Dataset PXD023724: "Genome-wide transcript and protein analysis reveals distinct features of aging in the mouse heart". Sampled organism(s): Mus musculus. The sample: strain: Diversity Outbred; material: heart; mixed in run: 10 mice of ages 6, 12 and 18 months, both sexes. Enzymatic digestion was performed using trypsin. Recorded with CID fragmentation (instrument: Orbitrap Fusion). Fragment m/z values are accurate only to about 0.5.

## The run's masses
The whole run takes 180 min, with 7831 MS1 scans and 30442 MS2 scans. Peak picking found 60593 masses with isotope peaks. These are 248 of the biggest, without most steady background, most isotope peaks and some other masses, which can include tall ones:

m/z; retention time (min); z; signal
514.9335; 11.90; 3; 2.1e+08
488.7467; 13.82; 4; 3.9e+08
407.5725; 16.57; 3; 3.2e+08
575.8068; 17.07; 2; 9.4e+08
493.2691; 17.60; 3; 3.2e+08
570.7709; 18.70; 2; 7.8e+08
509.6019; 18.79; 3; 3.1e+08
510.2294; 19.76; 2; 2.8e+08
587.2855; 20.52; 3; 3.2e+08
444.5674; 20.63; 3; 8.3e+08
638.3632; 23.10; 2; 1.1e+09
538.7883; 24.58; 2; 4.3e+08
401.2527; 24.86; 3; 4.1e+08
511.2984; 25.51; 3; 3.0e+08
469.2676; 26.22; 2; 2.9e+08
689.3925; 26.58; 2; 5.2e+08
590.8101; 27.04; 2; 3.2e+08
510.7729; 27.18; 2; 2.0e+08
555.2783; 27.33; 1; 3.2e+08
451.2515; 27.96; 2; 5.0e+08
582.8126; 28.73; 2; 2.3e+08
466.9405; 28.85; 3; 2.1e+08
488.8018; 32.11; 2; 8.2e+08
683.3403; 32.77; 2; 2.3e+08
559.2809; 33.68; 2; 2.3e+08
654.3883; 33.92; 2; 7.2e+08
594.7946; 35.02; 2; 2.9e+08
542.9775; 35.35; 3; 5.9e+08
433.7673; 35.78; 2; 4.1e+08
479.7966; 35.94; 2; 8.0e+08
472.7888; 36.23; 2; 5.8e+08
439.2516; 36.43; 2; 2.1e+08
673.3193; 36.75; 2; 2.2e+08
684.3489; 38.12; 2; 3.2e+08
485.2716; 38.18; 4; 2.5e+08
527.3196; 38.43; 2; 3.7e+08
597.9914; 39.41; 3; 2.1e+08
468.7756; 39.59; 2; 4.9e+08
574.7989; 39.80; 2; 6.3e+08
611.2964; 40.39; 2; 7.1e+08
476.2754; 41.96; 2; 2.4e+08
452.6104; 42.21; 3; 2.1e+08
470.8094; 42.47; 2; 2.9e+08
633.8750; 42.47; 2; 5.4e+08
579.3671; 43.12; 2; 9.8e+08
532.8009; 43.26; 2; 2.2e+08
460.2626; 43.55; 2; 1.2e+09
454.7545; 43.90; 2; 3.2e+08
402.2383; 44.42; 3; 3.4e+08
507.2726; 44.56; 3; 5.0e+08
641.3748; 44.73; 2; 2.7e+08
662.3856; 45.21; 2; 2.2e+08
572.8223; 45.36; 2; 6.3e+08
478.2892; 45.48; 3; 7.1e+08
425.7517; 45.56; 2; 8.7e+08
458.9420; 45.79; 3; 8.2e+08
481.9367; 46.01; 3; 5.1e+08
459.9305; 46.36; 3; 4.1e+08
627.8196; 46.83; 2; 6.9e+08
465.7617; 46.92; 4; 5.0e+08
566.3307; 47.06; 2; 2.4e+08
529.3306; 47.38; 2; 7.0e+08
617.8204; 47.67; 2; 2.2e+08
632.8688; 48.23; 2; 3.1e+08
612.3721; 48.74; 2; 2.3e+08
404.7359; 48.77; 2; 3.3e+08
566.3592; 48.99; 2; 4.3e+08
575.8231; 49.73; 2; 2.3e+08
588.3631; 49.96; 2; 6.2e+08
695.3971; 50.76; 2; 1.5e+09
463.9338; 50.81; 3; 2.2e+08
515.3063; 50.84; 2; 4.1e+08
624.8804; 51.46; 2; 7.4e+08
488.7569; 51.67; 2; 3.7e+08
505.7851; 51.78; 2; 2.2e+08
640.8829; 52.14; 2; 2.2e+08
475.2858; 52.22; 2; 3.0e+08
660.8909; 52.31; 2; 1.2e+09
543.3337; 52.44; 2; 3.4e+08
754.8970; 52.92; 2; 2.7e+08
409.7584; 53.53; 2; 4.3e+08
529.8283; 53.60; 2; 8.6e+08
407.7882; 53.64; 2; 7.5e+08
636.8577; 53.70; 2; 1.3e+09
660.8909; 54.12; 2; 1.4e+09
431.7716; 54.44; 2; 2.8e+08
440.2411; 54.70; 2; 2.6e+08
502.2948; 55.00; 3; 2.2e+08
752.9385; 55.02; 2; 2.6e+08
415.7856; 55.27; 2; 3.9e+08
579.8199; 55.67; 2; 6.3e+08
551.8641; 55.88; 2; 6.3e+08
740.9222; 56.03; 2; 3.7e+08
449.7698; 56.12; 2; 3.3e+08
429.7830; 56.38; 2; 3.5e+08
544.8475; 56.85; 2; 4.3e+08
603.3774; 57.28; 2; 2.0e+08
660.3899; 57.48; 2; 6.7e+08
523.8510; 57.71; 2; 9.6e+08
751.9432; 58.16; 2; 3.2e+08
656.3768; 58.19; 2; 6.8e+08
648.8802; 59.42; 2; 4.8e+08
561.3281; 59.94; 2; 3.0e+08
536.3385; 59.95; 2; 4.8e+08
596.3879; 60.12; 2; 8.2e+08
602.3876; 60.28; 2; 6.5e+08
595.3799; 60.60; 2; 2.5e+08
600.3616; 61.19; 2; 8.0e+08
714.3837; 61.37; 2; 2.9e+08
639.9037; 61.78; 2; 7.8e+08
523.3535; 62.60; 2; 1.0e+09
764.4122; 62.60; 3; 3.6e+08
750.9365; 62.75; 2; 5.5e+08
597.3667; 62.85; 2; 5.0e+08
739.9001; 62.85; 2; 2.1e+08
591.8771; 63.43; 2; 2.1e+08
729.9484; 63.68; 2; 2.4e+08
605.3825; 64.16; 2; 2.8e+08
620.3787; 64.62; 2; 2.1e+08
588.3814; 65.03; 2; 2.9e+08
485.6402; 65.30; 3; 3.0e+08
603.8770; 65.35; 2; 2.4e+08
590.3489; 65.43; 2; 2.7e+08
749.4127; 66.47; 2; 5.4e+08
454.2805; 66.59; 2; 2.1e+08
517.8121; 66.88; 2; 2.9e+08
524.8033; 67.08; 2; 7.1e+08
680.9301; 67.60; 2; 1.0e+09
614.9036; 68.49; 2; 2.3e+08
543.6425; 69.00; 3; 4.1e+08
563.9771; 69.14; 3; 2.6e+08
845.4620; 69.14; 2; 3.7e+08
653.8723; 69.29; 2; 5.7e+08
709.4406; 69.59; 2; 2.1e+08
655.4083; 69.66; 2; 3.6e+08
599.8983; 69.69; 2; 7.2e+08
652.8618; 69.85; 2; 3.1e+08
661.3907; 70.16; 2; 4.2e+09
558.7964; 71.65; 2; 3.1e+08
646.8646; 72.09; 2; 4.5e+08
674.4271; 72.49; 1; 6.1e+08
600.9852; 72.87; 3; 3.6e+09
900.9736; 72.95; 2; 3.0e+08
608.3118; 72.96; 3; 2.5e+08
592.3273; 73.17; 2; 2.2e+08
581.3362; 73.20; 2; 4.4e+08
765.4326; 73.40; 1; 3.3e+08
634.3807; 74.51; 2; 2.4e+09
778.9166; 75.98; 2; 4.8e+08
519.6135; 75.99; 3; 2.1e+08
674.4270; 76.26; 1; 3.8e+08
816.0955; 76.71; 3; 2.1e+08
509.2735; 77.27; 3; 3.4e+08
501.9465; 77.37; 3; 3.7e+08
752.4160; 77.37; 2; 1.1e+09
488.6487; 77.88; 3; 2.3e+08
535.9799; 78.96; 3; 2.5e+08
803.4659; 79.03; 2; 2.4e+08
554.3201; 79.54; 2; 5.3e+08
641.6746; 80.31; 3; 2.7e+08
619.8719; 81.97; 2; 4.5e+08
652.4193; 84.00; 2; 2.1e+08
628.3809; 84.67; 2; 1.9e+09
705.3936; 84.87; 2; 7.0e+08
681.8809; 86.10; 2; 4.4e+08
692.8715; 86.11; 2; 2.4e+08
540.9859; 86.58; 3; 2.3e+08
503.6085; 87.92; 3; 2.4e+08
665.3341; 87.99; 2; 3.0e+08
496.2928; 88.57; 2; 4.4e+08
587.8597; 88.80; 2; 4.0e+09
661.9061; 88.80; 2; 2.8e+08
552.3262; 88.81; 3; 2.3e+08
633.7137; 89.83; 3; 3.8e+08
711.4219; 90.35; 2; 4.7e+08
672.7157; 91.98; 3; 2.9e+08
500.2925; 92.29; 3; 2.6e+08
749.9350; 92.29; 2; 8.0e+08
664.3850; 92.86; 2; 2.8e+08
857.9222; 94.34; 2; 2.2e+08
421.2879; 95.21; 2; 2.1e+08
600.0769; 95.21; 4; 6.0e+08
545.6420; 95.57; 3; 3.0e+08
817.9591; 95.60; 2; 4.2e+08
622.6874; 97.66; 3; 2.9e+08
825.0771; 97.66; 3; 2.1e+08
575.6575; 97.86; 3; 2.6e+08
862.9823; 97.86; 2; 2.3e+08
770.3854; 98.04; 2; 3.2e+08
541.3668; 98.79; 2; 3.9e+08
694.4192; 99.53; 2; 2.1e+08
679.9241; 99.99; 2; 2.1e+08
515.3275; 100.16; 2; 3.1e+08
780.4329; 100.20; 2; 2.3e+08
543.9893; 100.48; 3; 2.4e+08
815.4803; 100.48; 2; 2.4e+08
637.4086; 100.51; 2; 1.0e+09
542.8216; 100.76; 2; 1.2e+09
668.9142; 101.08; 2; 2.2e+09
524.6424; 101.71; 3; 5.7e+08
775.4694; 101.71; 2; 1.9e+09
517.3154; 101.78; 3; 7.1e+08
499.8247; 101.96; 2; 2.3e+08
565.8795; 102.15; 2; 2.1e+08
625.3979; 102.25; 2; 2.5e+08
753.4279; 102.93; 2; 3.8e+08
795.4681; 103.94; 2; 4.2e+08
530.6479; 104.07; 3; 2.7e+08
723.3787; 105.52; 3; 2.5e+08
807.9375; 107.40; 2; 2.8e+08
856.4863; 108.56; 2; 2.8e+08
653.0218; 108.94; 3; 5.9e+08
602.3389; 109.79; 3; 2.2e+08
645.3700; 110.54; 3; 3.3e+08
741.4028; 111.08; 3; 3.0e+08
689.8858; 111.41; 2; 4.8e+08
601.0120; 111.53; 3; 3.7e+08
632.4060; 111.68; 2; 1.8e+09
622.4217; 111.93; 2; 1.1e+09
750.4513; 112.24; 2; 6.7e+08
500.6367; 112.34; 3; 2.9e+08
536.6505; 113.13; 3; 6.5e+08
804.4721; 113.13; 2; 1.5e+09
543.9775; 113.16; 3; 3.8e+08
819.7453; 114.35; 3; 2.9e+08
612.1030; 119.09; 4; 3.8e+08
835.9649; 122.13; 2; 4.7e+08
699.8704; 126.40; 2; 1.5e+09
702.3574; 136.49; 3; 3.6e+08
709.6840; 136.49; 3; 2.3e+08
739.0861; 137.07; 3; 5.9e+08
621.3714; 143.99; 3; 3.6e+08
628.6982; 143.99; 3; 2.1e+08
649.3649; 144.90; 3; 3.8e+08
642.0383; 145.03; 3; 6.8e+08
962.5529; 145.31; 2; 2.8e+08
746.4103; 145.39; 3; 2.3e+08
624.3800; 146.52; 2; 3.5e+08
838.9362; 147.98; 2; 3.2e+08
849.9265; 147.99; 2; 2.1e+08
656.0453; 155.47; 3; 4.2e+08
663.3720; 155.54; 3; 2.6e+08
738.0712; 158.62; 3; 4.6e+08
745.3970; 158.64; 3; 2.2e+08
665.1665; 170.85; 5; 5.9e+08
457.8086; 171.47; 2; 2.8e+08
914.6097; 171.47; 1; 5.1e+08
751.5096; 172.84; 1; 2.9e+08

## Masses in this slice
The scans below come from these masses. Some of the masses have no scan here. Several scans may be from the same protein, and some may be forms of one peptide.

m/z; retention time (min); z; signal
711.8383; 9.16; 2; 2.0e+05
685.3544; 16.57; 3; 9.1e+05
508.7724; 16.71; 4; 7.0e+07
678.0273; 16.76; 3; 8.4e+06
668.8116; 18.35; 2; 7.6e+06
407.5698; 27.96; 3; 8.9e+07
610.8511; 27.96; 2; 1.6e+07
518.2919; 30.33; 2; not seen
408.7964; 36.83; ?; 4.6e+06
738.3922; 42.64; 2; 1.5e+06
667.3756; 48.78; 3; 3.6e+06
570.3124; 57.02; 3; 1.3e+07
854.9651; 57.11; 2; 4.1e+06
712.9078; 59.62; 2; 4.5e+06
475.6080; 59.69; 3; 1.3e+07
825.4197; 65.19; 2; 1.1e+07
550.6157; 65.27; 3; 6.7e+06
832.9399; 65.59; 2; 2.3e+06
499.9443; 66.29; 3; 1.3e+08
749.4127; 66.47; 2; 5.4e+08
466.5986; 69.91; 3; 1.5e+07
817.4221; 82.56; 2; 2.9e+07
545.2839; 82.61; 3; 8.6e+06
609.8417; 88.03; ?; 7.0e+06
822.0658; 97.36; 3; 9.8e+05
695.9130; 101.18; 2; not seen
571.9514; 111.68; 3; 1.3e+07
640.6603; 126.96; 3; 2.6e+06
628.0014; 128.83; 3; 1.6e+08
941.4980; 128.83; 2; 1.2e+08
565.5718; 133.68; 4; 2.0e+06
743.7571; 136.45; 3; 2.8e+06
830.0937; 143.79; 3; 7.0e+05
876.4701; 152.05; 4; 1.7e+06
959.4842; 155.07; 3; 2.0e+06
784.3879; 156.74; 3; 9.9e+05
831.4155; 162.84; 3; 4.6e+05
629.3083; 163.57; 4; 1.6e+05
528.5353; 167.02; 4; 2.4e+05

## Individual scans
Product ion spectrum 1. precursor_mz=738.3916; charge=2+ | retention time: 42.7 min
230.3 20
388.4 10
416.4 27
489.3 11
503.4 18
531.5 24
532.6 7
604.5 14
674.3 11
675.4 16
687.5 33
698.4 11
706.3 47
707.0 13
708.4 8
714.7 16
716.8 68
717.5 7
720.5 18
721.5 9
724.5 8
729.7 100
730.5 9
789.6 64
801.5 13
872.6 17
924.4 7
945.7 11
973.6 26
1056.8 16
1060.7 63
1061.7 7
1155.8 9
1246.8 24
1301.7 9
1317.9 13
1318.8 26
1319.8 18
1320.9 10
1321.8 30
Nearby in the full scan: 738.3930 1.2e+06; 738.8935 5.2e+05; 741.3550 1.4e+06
Ion assignments: y7 687.5, y8 801.5, y9 872.6, y11 1060.7, b1 416.4, b3 604.5, b4 675.4, b5 789.6, b11 1301.7, b9-H2O 1155.8, a1 388.4, y5 or b2 503.4, y10 or b7 973.6, prec-H2O(2+) 729.7, y11 isotope 1061.7
Rank 1: (tmt)-WSTANPSTVAGR [confident]

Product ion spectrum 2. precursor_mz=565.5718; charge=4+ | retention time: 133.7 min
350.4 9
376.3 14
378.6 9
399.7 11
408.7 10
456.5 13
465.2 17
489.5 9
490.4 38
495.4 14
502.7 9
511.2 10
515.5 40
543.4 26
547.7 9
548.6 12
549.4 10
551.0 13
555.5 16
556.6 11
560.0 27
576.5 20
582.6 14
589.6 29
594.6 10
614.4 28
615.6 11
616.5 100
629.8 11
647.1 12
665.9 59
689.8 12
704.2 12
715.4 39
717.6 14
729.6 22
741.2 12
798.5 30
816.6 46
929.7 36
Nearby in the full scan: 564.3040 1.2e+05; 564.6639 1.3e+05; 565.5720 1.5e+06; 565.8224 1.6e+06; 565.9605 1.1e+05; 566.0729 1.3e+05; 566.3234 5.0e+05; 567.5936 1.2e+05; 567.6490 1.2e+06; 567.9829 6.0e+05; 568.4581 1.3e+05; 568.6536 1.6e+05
Ion assignments: y1 376.3, y2 490.4, y3 589.6, y4 717.6, y7(2+) 560.0, y8(2+) 616.5, y9(2+) 665.9, b3 515.5, b4 614.4, b5 729.6, b6 816.6, b7 929.7, b10(2+) 647.1, b11(2+) 715.4, b6-H2O 798.5, b4 isotope 615.6
Rank 1: (tmt)-GLDVDSLVIEHIQVNK(tmt) with a sodium ion in place of a proton (+21.982 Da); the site is not settled [probable]

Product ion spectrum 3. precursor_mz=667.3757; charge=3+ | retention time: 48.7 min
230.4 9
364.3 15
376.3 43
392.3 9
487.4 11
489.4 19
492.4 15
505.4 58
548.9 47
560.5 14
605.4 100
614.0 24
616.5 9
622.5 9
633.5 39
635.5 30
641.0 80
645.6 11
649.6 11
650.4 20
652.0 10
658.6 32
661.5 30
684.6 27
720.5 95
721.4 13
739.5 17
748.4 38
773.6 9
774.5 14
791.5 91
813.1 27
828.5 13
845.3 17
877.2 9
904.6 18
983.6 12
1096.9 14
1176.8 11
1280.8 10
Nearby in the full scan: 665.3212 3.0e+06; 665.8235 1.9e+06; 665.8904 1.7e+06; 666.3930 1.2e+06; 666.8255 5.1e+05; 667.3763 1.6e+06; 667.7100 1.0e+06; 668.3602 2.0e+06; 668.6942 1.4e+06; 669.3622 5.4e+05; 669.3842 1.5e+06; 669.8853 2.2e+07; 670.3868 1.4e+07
Ion assignments: y1 376.3, y2 505.4, y3 633.5, y4 720.5, y5 791.5, y6 904.6, b4(2+) 364.3, b7 983.6, b7(2+) 492.4, b8(2+) 548.9, b9(2+) 605.4, b10 1280.8, b10(2+) 641.0, b11(2+) 684.6, b12(2+) 748.4, b13(2+) 813.1, y2-H2O 487.4, y3-NH3 616.5, y5-NH3 774.5, y13-H2O(2+) 828.5, b12-H2O(2+) 739.5, prec-H2O(3+) 661.5, y4 isotope 721.4
Rank 1: (tmt)-PREDGAQLLASQEK(tmt) [confident]

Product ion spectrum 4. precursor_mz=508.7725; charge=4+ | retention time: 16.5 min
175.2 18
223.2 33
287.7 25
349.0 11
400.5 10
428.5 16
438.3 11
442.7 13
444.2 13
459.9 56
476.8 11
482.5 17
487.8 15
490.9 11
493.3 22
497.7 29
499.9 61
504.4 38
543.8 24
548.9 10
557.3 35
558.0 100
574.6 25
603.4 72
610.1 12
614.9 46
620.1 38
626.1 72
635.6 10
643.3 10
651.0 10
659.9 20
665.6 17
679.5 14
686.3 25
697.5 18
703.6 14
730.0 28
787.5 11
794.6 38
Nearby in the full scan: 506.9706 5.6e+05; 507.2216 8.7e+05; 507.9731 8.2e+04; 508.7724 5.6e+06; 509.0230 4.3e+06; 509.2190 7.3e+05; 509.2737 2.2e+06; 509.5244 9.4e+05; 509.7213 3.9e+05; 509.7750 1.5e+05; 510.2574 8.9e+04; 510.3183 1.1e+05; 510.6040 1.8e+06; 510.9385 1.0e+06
Ion assignments: y1 175.2, y3(2+) 223.2, y4(2+) 287.7, y7(2+) 459.9, y10(2+) 603.4, y11(2+) 659.9, b7(2+) 493.3, b8(2+) 558.0, b9(2+) 614.9, b10(2+) 665.6, b11(2+) 730.0, b12(2+) 794.6, b14(3+) 620.1, b4-NH3 697.5, b8-H2O(2+) 548.9, y5-NH3 or a4 686.3, y12(2+) or y5 703.6, prec-H2O(4+) 504.4
Rank 1: (tmt)-RLQSIGTENTEENRR [confident]

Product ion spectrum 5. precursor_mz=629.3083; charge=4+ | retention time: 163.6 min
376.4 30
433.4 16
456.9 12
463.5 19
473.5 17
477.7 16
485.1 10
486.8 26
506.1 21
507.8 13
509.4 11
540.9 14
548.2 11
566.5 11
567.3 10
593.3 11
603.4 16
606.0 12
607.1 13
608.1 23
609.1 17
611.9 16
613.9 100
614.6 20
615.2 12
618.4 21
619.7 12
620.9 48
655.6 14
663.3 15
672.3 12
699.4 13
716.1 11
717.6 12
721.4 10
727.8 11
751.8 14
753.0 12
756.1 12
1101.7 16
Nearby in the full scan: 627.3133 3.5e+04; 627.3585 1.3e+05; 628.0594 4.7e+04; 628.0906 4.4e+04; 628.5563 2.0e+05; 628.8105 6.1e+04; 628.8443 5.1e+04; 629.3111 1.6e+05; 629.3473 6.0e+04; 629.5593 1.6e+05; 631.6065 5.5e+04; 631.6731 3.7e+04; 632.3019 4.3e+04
Ion assignments: none
Rank 1: no confident match

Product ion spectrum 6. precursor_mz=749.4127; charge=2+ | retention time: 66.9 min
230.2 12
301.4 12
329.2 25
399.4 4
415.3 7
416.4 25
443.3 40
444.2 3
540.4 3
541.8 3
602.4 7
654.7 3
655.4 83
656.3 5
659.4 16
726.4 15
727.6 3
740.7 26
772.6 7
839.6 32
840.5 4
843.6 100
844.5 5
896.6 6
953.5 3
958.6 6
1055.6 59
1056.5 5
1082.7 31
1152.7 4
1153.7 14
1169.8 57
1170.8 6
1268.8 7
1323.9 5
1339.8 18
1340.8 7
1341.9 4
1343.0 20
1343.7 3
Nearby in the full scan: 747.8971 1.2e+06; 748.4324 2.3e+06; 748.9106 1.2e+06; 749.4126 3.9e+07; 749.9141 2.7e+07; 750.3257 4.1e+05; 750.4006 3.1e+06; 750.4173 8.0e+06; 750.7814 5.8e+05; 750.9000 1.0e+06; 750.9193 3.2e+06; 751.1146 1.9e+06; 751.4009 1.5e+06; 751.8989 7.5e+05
Ion assignments: y4 416.4, y6 602.4, y7 659.4, y8 772.6, y9 843.6, y10 958.6, y11 1055.6, y12 1169.8, b1 329.2, b2 443.3, b3 540.4, b4 655.4, b5 726.4, b6 839.6, b7 896.6, b8 953.5, b9 1082.7, b10 1153.7, b12 1323.9, y4-NH3 399.4, y12-NH3 1152.7, a1 301.4, a2 415.3, prec-H2O(2+) 740.7, b2 isotope 444.2, b4 isotope 656.3, b5 isotope 727.6, b6 isotope 840.5, y9 isotope 844.5, y11 isotope 1056.5, y12 isotope 1170.8
Rank 1: (tmt)-VNPDAIGGEALGR [confident]

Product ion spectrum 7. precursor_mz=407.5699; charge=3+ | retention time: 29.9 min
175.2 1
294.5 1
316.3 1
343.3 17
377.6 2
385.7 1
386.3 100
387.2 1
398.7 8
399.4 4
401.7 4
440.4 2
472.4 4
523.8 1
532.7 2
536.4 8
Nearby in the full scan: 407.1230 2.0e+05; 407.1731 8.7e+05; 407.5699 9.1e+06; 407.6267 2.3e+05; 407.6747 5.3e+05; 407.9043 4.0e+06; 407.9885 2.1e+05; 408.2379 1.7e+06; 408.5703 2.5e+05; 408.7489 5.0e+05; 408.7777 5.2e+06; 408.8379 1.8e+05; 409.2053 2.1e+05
Ion assignments: y4 536.4, b1 386.3, b4(2+) 343.3, prec-H2O(3+) 401.7, b1 isotope 387.2
Rank 1: (tmt)-RALDLTM(ox)R [confident]

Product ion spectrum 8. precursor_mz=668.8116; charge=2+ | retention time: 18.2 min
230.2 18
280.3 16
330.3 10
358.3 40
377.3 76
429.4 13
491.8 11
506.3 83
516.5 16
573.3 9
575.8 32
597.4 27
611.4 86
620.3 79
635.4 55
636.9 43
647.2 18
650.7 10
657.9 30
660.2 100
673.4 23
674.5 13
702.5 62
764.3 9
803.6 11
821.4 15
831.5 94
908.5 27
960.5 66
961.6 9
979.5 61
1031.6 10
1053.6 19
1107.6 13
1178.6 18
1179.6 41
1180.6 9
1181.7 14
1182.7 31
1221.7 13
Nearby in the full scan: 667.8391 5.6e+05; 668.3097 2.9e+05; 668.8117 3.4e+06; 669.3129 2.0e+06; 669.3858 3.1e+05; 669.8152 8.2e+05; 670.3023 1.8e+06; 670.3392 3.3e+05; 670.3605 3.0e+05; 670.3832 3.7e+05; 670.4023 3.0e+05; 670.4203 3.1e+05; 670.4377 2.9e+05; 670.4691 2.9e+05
Ion assignments: none
Rank 1: no reliable match

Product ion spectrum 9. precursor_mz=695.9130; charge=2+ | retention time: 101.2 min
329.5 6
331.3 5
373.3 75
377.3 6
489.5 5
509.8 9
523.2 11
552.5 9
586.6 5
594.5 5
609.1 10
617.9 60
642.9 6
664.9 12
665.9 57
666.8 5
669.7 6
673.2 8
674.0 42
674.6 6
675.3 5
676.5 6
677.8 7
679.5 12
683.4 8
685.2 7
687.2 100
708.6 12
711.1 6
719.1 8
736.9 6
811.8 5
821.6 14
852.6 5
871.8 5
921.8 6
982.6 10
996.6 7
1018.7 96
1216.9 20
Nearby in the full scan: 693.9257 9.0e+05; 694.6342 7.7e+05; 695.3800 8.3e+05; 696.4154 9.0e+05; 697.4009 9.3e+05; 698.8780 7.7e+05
Ion assignments: y3 373.3, b1 331.3, b8 1018.7, b10 1216.9, prec-H2O(2+) 687.2
Rank 1: (tmt)-TGVAPIIDVVR, carrying a sodium ion in place of a proton (+21.982 Da) at an undetermined site [possible]

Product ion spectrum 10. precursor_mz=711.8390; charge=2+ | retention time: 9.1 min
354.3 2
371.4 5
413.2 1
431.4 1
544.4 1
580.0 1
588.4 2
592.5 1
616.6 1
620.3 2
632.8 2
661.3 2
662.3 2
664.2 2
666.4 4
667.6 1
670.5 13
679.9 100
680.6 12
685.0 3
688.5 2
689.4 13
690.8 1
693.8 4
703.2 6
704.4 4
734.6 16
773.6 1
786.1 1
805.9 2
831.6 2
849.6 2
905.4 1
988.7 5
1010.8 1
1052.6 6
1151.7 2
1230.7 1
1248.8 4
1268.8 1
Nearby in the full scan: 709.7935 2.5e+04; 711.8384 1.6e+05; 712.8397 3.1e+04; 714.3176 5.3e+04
Ion assignments: y3 371.4, y6 734.6, b4 689.4, b7 1052.6, b9 1248.8, y3-NH3 354.3, y7-H2O 831.6, b9-H2O 1230.7, prec-H2O(2+) 703.2
Rank 1: (tmt)-SQEDM(ox)SEPVR [probable]

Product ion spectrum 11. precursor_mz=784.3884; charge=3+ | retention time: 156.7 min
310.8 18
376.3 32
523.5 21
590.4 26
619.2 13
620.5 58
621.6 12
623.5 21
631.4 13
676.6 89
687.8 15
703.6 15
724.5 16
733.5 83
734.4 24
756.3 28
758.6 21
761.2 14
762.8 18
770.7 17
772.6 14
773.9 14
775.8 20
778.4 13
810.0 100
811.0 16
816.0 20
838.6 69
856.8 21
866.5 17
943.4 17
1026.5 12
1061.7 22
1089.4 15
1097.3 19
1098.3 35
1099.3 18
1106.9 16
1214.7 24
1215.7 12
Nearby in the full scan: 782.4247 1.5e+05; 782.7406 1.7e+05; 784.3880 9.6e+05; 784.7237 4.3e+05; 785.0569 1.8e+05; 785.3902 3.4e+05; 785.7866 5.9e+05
Ion assignments: y1 376.3, y2 523.5, y3 620.5, y3(2+) 310.8, y4 733.5, y7 1106.9, y12(2+) 838.6, y15(2+) 1026.5, b4 676.6, b9(2+) 623.5, b10(2+) 687.8, b12(2+) 810.0, b13(2+) 866.5, y3 isotope 621.6, y4 isotope 734.4
Rank 1: (tmt)-ALFDFNGNDEEDLPFK(tmt) and a sodium ion in place of a proton (+21.982 Da), position not fixed by the fragments [possible]

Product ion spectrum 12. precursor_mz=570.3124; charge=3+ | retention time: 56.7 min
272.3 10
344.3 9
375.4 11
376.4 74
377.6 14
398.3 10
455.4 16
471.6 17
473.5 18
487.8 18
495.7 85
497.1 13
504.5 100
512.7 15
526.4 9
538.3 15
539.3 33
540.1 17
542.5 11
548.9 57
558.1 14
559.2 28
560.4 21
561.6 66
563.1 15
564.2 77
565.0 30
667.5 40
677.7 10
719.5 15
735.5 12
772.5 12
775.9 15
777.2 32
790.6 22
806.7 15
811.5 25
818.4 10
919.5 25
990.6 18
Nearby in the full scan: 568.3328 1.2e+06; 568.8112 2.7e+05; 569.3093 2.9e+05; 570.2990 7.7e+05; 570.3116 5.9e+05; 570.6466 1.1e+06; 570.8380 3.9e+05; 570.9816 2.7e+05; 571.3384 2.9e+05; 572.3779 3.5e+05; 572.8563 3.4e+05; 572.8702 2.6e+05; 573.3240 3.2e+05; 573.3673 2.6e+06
Ion assignments: y1 376.4, y2 504.5, y4 719.5, y5 790.6, y7(2+) 487.8, y8(2+) 561.6, b2 473.5, b4 735.5, b6 919.5, b7 990.6, b7(2+) 495.7, b8(2+) 539.3, b10(2+) 667.5, b2-H2O 455.4, y1 isotope 377.6
Rank 1: (tmt)-QDDFALASQQK(tmt) [confident]

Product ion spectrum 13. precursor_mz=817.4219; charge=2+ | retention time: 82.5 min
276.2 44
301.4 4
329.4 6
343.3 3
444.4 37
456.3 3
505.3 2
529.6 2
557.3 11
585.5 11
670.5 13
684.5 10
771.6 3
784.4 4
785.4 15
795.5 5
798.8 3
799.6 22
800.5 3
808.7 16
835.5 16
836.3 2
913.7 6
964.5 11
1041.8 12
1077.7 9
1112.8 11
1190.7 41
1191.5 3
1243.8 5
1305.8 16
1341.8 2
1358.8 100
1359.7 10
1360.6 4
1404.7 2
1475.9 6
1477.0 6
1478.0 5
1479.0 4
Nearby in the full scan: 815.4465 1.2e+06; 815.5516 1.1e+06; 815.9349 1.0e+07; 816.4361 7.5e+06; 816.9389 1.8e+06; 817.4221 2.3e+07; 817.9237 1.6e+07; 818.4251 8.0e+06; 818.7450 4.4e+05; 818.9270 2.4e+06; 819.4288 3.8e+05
Ion assignments: y2 276.2, y7 835.5, y8 964.5, y9 1077.7, y10 1190.7, y11 1305.8, b1 329.4, b2 444.4, b3 557.3, b4 670.5, b5 799.6, b6 913.7, b7 1041.8, b8 1112.8, b9 1243.8, b10 1358.8, y4-NH3 505.3, b10-NH3 1341.8, a1 301.4, a3 529.6, a5 771.6, prec-H2O(2+) 808.7, b5 isotope 800.5, y7 isotope 836.3, y10 isotope 1191.5, b10 isotope 1359.7
Rank 1: (tmt)-VDILENQAMDTR [confident]

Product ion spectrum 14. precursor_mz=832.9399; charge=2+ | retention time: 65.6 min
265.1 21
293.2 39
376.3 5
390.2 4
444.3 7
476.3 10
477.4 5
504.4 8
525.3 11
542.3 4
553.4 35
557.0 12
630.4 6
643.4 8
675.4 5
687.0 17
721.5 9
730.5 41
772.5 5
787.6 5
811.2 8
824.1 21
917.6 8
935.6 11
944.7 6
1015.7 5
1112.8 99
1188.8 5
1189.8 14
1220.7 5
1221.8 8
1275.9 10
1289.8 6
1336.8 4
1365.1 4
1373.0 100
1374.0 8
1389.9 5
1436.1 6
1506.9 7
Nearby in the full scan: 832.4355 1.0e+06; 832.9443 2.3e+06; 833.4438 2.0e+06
Ion assignments: y1 376.3, y2 504.4, y4 730.5, y6 944.7, y7 1015.7, y8 1112.8, y8(2+) 557.0, y9 1275.9, y10 1373.0, y10(2+) 687.0, b2 293.2, b3 390.2, b4 553.4, b6 721.5, b8 935.6, b11 1289.8, b8-H2O 917.6, a2 265.1, a4 525.3, prec-H2O(2+) 824.1, y10 isotope 1374.0
Rank 1: (ac)-SYPYPALTPEQK(tmt) [confident]

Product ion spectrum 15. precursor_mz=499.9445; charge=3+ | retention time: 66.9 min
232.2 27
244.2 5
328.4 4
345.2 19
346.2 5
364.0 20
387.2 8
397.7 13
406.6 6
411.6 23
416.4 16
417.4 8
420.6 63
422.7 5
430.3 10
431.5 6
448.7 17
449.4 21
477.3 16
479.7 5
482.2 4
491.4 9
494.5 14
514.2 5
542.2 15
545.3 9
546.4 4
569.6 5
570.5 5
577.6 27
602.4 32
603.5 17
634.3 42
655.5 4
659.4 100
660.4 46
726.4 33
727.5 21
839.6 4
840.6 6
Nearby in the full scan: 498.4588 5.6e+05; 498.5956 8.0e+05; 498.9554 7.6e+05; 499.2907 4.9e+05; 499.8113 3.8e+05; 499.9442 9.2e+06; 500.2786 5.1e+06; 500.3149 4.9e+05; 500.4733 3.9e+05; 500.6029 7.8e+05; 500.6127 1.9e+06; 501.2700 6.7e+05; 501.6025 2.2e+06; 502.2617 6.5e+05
Same neutral mass as scan 6, at another charge and at about the same time. The peaks in common include that scan's b4, b5, b6, y4, y6 and y7.
Ion assignments: y2 232.2, y3 345.2, y4 416.4, y5 545.3, y6 602.4, y7 659.4, y9(2+) 422.7, y10(2+) 479.7, b4 655.5, b5 726.4, b6 839.6, b6(2+) 420.6, b7(2+) 448.7, b8(2+) 477.3, b9(2+) 542.2, b10(2+) 577.6, b11(2+) 634.3, y5 isotope 546.4, y7 isotope 660.4
Rank 1: (tmt)-VNPDAIGGEALGR [confident]

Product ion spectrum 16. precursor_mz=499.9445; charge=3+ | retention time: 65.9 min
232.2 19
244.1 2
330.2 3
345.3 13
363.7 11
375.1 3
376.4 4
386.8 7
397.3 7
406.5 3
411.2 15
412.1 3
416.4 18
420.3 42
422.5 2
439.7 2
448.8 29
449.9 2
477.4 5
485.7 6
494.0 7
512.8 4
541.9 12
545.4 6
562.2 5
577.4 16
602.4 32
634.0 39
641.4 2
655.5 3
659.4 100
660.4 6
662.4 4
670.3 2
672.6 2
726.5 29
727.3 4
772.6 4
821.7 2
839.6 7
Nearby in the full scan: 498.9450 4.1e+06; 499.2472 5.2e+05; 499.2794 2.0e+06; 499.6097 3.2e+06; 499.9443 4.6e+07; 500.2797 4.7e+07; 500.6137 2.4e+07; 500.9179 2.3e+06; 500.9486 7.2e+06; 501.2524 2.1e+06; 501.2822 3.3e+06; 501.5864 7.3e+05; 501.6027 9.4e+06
The same precursor as scan 15. Shared peaks include that scan's b11(2+), y2, y3, y4, y5, y6, y7 and y9(2+).
Ion assignments: y2 232.2, y3 345.3, y4 416.4, y5 545.4, y6 602.4, y7 659.4, y7(2+) 330.2, y8 772.6, y8(2+) 386.8, y9(2+) 422.5, b4 655.5, b5 726.5, b5(2+) 363.7, b6 839.6, b6(2+) 420.3, b7(2+) 448.8, b8(2+) 477.4, b9(2+) 541.9, b10(2+) 577.4, b11(2+) 634.0, y7-H2O 641.4, b6-H2O(2+) 411.2, y7 isotope 660.4, b5 isotope 727.3
Rank 1: (tmt)-VNPDAIGGEALGR [confident]

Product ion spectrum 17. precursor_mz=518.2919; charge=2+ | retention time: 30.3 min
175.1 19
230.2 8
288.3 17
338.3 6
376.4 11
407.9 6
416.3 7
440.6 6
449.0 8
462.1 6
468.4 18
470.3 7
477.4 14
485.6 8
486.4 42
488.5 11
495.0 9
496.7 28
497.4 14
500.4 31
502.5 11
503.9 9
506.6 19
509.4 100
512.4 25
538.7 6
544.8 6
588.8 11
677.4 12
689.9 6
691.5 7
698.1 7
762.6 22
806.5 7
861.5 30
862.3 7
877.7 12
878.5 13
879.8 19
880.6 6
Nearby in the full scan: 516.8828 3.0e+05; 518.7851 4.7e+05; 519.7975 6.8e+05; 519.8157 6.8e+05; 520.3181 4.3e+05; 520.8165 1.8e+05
Ion assignments: y1 175.1, y4 416.3, y6 677.4, b4 691.5, b5 762.6, b6 861.5, prec-H2O(2+) 509.4, b6 isotope 862.3
Rank 1: (tmt)-EFNAAVR [confident]

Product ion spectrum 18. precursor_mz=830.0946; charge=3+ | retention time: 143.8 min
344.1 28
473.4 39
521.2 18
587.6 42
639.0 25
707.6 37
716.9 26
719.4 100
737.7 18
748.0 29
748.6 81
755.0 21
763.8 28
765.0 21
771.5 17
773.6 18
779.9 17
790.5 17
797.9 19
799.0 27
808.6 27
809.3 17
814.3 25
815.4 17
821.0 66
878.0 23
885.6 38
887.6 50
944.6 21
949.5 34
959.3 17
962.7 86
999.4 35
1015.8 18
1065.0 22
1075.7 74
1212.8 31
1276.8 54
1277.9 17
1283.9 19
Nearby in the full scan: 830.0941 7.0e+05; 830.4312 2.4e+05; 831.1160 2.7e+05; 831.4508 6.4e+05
Ion assignments: y6 719.4, y8 962.7, y9 1075.7, y10 1212.8, y12(2+) 737.7, b3 521.2, b5 748.6, b8 1015.8, b10 1276.8, b10(2+) 639.0, b11(2+) 707.6, b14(2+) 885.6, b16(2+) 949.5, b17(2+) 999.4, b18(2+) 1065.0, b12-H2O(2+) 755.0, b7 or y8-H2O 944.6, b10 isotope 1277.9
Rank 1: (tmt)-GYALNPVANFHLQN(deam)GAVMWR [probable]

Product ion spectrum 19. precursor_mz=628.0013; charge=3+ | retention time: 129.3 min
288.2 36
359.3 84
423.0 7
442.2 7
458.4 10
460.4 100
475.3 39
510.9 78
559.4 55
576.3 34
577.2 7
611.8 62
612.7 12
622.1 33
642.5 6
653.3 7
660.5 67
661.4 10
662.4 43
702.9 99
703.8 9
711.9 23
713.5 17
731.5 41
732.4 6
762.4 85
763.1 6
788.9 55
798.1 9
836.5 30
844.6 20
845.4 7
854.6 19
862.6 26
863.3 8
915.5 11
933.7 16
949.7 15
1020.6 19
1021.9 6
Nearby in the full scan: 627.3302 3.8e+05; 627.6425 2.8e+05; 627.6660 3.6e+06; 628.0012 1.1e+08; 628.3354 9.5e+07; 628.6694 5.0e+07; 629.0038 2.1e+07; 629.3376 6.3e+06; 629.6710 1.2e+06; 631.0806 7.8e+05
Ion assignments: y2 288.2, y3 359.3, y4 460.4, y5 559.4, y6 660.5, y7 731.5, y8 862.6, y9 933.7, b5 836.5, b6 949.7, b7 1020.6, b7(2+) 510.9, b8(2+) 576.3, b9(2+) 611.8, b10(2+) 662.4, b11(2+) 711.9, b12(2+) 762.4, b13(2+) 798.1, b14(2+) 854.6, y6-H2O 642.5, y7-H2O 713.5, y8-H2O 844.6, y8-H2O(2+) 423.0, y9-H2O 915.5, y9-H2O(2+) 458.4, b11-H2O(2+) 702.9, prec-H2O(3+) 622.1, y6 isotope 661.4, y7 isotope 732.4, y8-H2O isotope 845.4
Rank 1: (tmt)-FSNEEIAMATVTALR [confident]

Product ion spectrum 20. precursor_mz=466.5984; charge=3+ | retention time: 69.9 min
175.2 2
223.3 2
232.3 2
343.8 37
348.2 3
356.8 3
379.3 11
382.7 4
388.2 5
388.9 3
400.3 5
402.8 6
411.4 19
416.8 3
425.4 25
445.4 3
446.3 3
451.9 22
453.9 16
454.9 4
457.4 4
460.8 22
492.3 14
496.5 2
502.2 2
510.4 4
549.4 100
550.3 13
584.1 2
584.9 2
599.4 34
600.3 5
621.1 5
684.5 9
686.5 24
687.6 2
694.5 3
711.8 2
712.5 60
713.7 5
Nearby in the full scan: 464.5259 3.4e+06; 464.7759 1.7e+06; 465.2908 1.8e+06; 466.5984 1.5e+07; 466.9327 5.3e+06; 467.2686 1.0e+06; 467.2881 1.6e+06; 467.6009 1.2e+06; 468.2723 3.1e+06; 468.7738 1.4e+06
Ion assignments: y1 175.2, y2 232.3, y3 379.3, y4 492.3, y5 549.4, y6 686.5, y6(2+) 343.8, y7(2+) 400.3, b2 388.2, b4 599.4, b5 712.5, b6(2+) 425.4, b7(2+) 453.9, b8(2+) 510.4, b5-H2O 694.5, a5 684.5, prec-H2O(3+) 460.8, y5 isotope 550.3, b4 isotope 600.3, y6 isotope 687.6, b5 isotope 713.7
Rank 1: (tmt)-TGPNLHGLFGR [confident]

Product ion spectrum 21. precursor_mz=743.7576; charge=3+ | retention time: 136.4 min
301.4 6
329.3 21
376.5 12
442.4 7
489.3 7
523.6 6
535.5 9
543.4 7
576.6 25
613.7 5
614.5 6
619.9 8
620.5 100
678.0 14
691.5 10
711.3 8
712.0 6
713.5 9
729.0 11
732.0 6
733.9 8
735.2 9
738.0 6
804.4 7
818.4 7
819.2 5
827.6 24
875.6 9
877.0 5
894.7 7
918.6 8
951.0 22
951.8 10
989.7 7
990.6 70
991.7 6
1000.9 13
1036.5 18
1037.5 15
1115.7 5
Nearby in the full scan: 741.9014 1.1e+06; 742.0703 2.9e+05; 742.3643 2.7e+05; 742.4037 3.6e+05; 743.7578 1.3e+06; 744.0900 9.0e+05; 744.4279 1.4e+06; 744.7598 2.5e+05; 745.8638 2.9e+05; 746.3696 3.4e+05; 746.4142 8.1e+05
Ion assignments: y1 376.5, y2 489.3, y3 576.6, y4 691.5, y9(2+) 613.7, y10(2+) 678.0, y11(2+) 735.2, y14(2+) 894.7, y15(2+) 951.0, b1 329.3, b2 442.4, b3 543.4, b4 614.5, b6 875.6, b11(2+) 713.5, b13(2+) 827.6, b15-H2O(2+) 918.6, a1 301.4, prec-H2O(3+) 738.0
Rank 1: (tmt)-VITAFNEGLNHLDSLK(tmt) [confident]

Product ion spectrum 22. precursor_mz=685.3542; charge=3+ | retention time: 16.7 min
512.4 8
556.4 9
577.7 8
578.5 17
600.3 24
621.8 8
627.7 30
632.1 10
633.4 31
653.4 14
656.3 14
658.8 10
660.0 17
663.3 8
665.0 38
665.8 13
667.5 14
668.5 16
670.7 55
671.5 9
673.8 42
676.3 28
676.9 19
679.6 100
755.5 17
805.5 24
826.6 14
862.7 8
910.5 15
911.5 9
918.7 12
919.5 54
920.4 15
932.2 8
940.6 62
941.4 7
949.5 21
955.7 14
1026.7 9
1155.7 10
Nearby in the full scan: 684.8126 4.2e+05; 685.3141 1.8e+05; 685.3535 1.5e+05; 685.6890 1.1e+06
Ion assignments: y6 826.6, y11(2+) 670.7, b12(2+) 805.5, b13(2+) 862.7, y4-H2O 556.4, b3 or b14(3+) 627.7, y7 or b14(2+) 940.6, prec-H2O(3+) 679.6
Rank 1: (tmt)-RLQSIGTENTEENRR plus a sodium ion in place of a proton (+21.982 Da), site not determined [probable]

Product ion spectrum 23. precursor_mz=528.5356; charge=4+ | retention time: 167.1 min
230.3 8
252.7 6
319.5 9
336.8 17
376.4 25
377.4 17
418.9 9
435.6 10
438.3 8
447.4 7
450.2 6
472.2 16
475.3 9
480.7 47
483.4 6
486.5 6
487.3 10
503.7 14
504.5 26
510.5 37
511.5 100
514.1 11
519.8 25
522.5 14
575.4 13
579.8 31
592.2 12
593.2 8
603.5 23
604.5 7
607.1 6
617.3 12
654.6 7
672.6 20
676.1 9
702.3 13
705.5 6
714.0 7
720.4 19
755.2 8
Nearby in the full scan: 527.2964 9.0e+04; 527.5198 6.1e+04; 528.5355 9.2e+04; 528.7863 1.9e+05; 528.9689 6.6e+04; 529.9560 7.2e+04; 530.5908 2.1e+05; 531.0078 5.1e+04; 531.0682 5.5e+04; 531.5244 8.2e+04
Ion assignments: y1 376.4, y2 504.5, y4 672.6, y10(2+) 705.5, y11(2+) 755.2, b3 603.5, b10(2+) 720.4, y2-H2O 486.5, y4-H2O 654.6, y3 or a3 575.4, b3 isotope 604.5
Rank 1: (tmt)-FPEVIINFPDPAQK(tmt) with a calcium ion in place of two protons (+37.947 Da) (unlocalised) [probable]

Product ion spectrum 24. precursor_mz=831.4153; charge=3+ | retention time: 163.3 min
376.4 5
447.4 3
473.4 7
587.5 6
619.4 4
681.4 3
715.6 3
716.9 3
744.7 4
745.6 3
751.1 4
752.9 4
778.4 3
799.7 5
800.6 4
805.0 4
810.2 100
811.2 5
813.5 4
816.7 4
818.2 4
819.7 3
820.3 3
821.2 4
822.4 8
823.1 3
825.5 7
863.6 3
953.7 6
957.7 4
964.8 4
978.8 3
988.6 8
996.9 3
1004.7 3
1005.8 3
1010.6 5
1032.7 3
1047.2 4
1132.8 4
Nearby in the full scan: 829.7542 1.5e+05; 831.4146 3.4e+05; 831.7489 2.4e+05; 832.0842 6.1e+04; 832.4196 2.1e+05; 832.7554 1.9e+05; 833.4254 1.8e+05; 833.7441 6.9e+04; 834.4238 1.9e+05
Ion assignments: y1 376.4, y3 587.5, y11(2+) 810.2, y15(2+) 1047.2, b11(2+) 751.1, b14(2+) 953.7
Rank 1: (tmt)-GITWGEDTLM(ox)EYLENPK(tmt), carrying a sodium ion in place of a proton (+21.982 Da) at an undetermined site [probable]

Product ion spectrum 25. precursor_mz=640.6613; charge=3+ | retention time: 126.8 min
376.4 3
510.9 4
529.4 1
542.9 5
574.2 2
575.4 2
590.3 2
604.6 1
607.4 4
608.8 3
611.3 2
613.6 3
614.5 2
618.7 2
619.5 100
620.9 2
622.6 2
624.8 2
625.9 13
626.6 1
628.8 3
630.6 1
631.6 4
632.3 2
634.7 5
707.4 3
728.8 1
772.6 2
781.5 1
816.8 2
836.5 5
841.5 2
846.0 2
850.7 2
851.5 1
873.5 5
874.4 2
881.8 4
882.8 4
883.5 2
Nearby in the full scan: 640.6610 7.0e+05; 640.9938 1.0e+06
Ion assignments: none
Rank 1: none found

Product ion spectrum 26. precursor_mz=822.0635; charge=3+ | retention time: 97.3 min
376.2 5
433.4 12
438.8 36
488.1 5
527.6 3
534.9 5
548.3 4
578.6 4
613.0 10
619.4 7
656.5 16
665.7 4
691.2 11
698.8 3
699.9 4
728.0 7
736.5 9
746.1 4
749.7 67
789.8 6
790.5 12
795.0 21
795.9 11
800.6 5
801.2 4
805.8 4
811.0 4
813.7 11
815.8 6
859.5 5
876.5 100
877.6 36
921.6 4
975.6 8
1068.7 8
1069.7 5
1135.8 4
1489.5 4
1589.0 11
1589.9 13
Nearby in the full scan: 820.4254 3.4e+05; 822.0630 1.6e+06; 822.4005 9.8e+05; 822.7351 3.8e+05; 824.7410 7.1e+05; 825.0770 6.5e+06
Ion assignments: y1 376.2, y2 433.4, y3 548.3, y4 619.4, y6 876.5, y6(2+) 438.8, y7 975.6, y8 1135.8, y11(2+) 698.8, b7 921.6, b8 1068.7, b8(2+) 534.9, b9(2+) 578.6, b11(2+) 665.7, b13 1589.0, b13(2+) 795.0, y6-NH3 859.5, b10-H2O(2+) 613.0, b12-H2O(2+) 736.5, b11-H2O(2+) or b5-NH3 656.5, y6 isotope 877.6, b8 isotope 1069.7, b13 isotope 1589.9
Rank 1: (tmt)-ETAAATFFSSSC(cam)VPC(cam)ADGK(tmt) [confident]

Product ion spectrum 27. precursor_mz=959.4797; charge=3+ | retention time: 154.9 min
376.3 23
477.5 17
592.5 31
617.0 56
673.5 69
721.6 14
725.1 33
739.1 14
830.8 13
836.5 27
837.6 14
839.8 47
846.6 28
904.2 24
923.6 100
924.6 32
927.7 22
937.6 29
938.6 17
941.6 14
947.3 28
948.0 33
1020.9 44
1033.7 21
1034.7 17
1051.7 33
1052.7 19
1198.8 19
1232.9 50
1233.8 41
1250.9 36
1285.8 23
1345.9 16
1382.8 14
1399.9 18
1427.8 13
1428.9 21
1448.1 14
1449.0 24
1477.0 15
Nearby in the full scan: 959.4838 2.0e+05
Ion assignments: y1 376.3, y2 477.5, y3 592.5, y4 721.6, y5 836.5, y6 937.6, y7 1051.7, y8 1198.8, y9 1285.8, b6 923.6, b9 1232.9, b9(2+) 617.0, b10 1345.9, b10(2+) 673.5, b11 1477.0, b11(2+) 739.1, b13(2+) 839.8, y7-H2O 1033.7, y5 isotope 837.6, b6 isotope 924.6, y6 isotope 938.6, y7 isotope 1052.7, b9 isotope 1233.8
Rank 1: (tmt)-TYNTDVPLVLMN(deam)SFNTDEDTK(tmt) [possible]; else (tmt)-TYN(deam)TDVPLVLMNSFNTDEDTK(tmt) [unlikely]; else (tmt)-TYNTDVPLVLMNSFNTDEDTK(tmt) selected as M+1 [unlikely]; else (tmt)-TYNTDVPLVLMNSFN(deam)TDEDTK(tmt) [unlikely]

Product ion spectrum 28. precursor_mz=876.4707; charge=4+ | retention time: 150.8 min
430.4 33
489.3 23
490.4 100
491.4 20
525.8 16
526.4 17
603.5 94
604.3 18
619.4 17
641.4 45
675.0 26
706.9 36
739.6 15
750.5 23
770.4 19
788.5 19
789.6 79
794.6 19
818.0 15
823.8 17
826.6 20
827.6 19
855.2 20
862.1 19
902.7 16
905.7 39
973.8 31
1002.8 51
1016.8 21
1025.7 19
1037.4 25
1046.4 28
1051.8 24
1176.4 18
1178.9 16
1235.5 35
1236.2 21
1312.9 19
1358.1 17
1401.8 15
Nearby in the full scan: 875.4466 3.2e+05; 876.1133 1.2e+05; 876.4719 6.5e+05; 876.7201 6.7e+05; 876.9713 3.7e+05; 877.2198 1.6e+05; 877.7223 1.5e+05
Ion assignments: y2 490.4, y3 603.5, y5 789.6, y6 902.7, y7 1016.8, y16(2+) 973.8, y17(2+) 1002.8, y18(2+) 1046.4, y20(2+) 1176.4, b2 430.4, b6 794.6, b9 1051.8, b13(2+) 750.5, b25(2+) 1358.1, b22-H2O(2+) 1178.9, b23-H2O(2+) 1235.5, y2 isotope 491.4, y3 isotope 604.3
Rank 1: (tmt)-TVPPAVTGVTFLSGGQSEEEASINLN(deam)AINK(tmt) [unlikely]; else (tmt)-TVPPAVTGVTFLSGGQSEEEASIN(deam)LNAINK(tmt) [unlikely]; else (tmt)-TVPPAVTGVTFLSGGQSEEEASINLNAIN(deam)K(tmt) [unlikely]
Too few site-determining ions to place the modification firmly.

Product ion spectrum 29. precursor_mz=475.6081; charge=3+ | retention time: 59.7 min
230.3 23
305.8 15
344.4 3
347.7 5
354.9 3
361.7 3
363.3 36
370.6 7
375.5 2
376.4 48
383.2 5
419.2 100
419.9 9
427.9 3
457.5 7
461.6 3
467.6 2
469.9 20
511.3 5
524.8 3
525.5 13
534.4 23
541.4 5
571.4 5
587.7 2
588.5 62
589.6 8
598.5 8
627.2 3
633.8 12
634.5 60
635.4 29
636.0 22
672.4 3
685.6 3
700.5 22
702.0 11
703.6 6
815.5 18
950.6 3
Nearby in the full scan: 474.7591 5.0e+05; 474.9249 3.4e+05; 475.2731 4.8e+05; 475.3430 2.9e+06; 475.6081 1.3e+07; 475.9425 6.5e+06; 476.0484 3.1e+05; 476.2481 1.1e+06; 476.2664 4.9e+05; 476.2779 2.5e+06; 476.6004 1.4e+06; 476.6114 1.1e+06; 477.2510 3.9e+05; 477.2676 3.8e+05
Ion assignments: y1 376.4, y3 588.5, y4(2+) 363.3, y5(2+) 427.9, y7(2+) 541.4, b1 344.4, b3 571.4, b4 700.5, b5(2+) 419.2, b6 950.6, b7(2+) 525.5, prec-H2O(3+) 469.9, y3 isotope 589.6
Rank 1: (tmt)-NINEDIVK(tmt), carrying a sodium ion in place of a proton (+21.982 Da) at an undetermined site [probable]

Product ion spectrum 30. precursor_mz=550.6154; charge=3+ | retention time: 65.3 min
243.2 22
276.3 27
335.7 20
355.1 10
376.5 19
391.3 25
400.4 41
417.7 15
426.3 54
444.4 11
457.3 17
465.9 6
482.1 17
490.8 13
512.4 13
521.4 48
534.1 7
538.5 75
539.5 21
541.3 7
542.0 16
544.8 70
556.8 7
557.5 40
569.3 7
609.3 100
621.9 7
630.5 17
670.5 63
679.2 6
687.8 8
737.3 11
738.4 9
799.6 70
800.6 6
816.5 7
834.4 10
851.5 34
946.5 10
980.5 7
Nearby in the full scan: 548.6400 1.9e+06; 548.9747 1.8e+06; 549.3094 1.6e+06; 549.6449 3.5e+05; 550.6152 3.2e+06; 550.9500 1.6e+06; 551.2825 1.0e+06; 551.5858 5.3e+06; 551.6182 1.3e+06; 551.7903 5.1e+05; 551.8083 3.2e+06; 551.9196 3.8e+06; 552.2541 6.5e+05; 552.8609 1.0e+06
Against scan 13, the neutral mass is about 16.00 Da heavier. Recurring here: scan 13's b2, b3, b4, b5 and y2. Moved by the same mass: that scan's y7 to 851.5, y8 to 980.5.
Ion assignments: y2 276.3, y3 391.3, y4 538.5, y5 609.3, y6 737.3, y7 851.5, y7(2+) 426.3, y8 980.5, y8(2+) 490.8, b2 444.4, b3 557.5, b4 670.5, b5 799.6, b5(2+) 400.4, b6(2+) 457.3, b7(2+) 521.4, b8(2+) 556.8, b9(2+) 630.5, b10(2+) 687.8, y7-NH3 834.4, b7-H2O(2+) 512.4, prec-H2O(3+) 544.8, y4 isotope 539.5, b5 isotope 800.6
Rank 1: (tmt)-VDILENQAM(ox)DTR [confident]

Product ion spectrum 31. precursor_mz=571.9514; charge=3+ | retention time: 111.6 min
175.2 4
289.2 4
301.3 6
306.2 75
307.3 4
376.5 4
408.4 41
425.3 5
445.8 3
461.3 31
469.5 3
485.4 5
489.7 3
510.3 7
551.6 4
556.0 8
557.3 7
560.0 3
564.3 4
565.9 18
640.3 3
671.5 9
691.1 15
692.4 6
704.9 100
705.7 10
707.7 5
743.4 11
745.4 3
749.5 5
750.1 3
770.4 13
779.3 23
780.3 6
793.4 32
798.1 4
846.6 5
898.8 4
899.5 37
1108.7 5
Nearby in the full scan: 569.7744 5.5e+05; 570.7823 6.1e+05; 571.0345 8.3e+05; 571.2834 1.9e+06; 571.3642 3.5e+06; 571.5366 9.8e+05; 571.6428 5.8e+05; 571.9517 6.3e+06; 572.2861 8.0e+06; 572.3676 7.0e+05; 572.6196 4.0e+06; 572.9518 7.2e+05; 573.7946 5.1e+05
Ion assignments: y1 175.2, y2 306.2, y7(2+) 408.4, y12(2+) 707.7, b1 301.3, b3 485.4, b4 671.5, b6 899.5, b11(2+) 704.9, b12(2+) 770.4, y2-NH3 289.2, y5-NH3 640.3, prec-H2O(3+) 565.9
Rank 1: (tmt)-APSWIDTGLSEMR with a sodium ion in place of a proton (+21.982 Da); the site is not settled [probable]

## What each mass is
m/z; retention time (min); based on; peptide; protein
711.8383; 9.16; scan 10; (tmt)-SQEDM(ox)SEPVR; Clasp2
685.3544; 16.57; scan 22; (tmt)-RLQSIGTENTEENRR and a sodium ion in place of a proton (+21.982 Da), position not fixed by the fragments; Aldoa
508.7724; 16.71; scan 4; (tmt)-RLQSIGTENTEENRR; Aldoa
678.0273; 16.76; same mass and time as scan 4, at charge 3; (tmt)-RLQSIGTENTEENRR; Aldoa
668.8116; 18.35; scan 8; no label; -
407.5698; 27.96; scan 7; (tmt)-RALDLTM(ox)R; Uqcrb
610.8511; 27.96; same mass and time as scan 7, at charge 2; (tmt)-RALDLTM(ox)R; Uqcrb
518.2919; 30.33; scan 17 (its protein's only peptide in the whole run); (tmt)-EFNAAVR; Art1 (rests on one peptide)
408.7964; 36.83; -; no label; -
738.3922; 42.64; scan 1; (tmt)-WSTANPSTVAGR; Clasp2
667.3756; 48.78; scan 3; (tmt)-PREDGAQLLASQEK(tmt); Mrps30
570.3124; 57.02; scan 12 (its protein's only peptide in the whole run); (tmt)-QDDFALASQQK(tmt); Acaa1a (rests on one peptide)
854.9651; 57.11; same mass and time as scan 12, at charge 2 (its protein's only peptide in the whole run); (tmt)-QDDFALASQQK(tmt); Acaa1a (rests on one peptide)
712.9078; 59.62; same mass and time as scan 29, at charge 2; (tmt)-NINEDIVK(tmt) with a sodium ion in place of a proton (+21.982 Da); the site is not settled; Cav3
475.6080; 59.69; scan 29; (tmt)-NINEDIVK(tmt), carrying a sodium ion in place of a proton (+21.982 Da) at an undetermined site; Cav3
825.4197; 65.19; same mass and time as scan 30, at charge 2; (tmt)-VDILENQAM(ox)DTR; Gstm2
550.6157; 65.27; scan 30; (tmt)-VDILENQAM(ox)DTR; Gstm2
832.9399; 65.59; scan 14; (ac)-SYPYPALTPEQK(tmt); a variant or close relative of Aldoa
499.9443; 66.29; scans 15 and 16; (tmt)-VNPDAIGGEALGR; a variant or close relative of Hbb-b1
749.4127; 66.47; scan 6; (tmt)-VNPDAIGGEALGR; a variant or close relative of Hbb-b1
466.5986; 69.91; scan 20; (tmt)-TGPNLHGLFGR; Cycs
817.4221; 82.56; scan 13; (tmt)-VDILENQAMDTR; Gstm2
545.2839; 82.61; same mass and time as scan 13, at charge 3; (tmt)-VDILENQAMDTR; Gstm2
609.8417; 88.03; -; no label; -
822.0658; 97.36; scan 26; (tmt)-ETAAATFFSSSC(cam)VPC(cam)ADGK(tmt); Inhca
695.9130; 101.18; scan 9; (tmt)-TGVAPIIDVVR and a sodium ion in place of a proton (+21.982 Da), position not fixed by the fragments (uncertain); Rpl27a, if the peptide is right
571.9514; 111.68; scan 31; (tmt)-APSWIDTGLSEMR with a sodium ion in place of a proton (+21.982 Da); the site is not settled; Cryab
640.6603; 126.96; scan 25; no label; -
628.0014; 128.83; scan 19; (tmt)-FSNEEIAMATVTALR; Aldoa
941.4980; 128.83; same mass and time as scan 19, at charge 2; (tmt)-FSNEEIAMATVTALR; Aldoa
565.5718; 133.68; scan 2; (tmt)-GLDVDSLVIEHIQVNK(tmt) + a sodium ion in place of a proton (+21.982 Da) (site open); Rpl17
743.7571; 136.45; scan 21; (tmt)-VITAFNEGLNHLDSLK(tmt); a variant or close relative of Hbb-b1
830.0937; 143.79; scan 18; (tmt)-GYALNPVANFHLQN(deam)GAVMWR; Mlycd
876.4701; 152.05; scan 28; (tmt)-TVPPAVTGVTFLSGGQSEEEASINLN(deam)AINK(tmt) (only a guess); Aldoa, if the peptide is right
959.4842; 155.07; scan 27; (tmt)-TYNTDVPLVLMN(deam)SFNTDEDTK(tmt) (modification uncertain); Ugp2
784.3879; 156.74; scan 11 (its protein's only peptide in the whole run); (tmt)-ALFDFNGNDEEDLPFK(tmt) and a sodium ion in place of a proton (+21.982 Da), position not fixed by the fragments (only a guess); Crk, if the peptide is right (rests on one peptide)
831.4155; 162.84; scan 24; (tmt)-GITWGEDTLM(ox)EYLENPK(tmt) + a sodium ion in place of a proton (+21.982 Da) (site open); Cycs
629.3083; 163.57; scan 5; no label; -
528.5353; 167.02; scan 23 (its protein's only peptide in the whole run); (tmt)-FPEVIINFPDPAQK(tmt) with a calcium ion in place of two protons (+37.947 Da) (unlocalised); Hdlbp (rests on one peptide)

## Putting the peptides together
- Scans 1 and 10: 2 peptides of CLIP-associating protein 2 (Clasp2, Q8BRT1). These scans cover residues 345-356 and 947-956 of its 1286 residues.
- Scans 4, 14, 19 and 22: 3 peptides of Fructose-bisphosphate aldolase A (Aldoa, P05064) or of its close relatives. Scan 28 may belong here too.
- Scans 6, 15, 16 and 21: 2 peptides of Hemoglobin subunit beta-1 (Hbb-b1, P02088) or of its close relatives.
- Scans 20 and 24: 2 peptides of Cytochrome c, somatic (Cycs, P62897). These scans cover residues 29-39 and 57-73 of its 105 residues.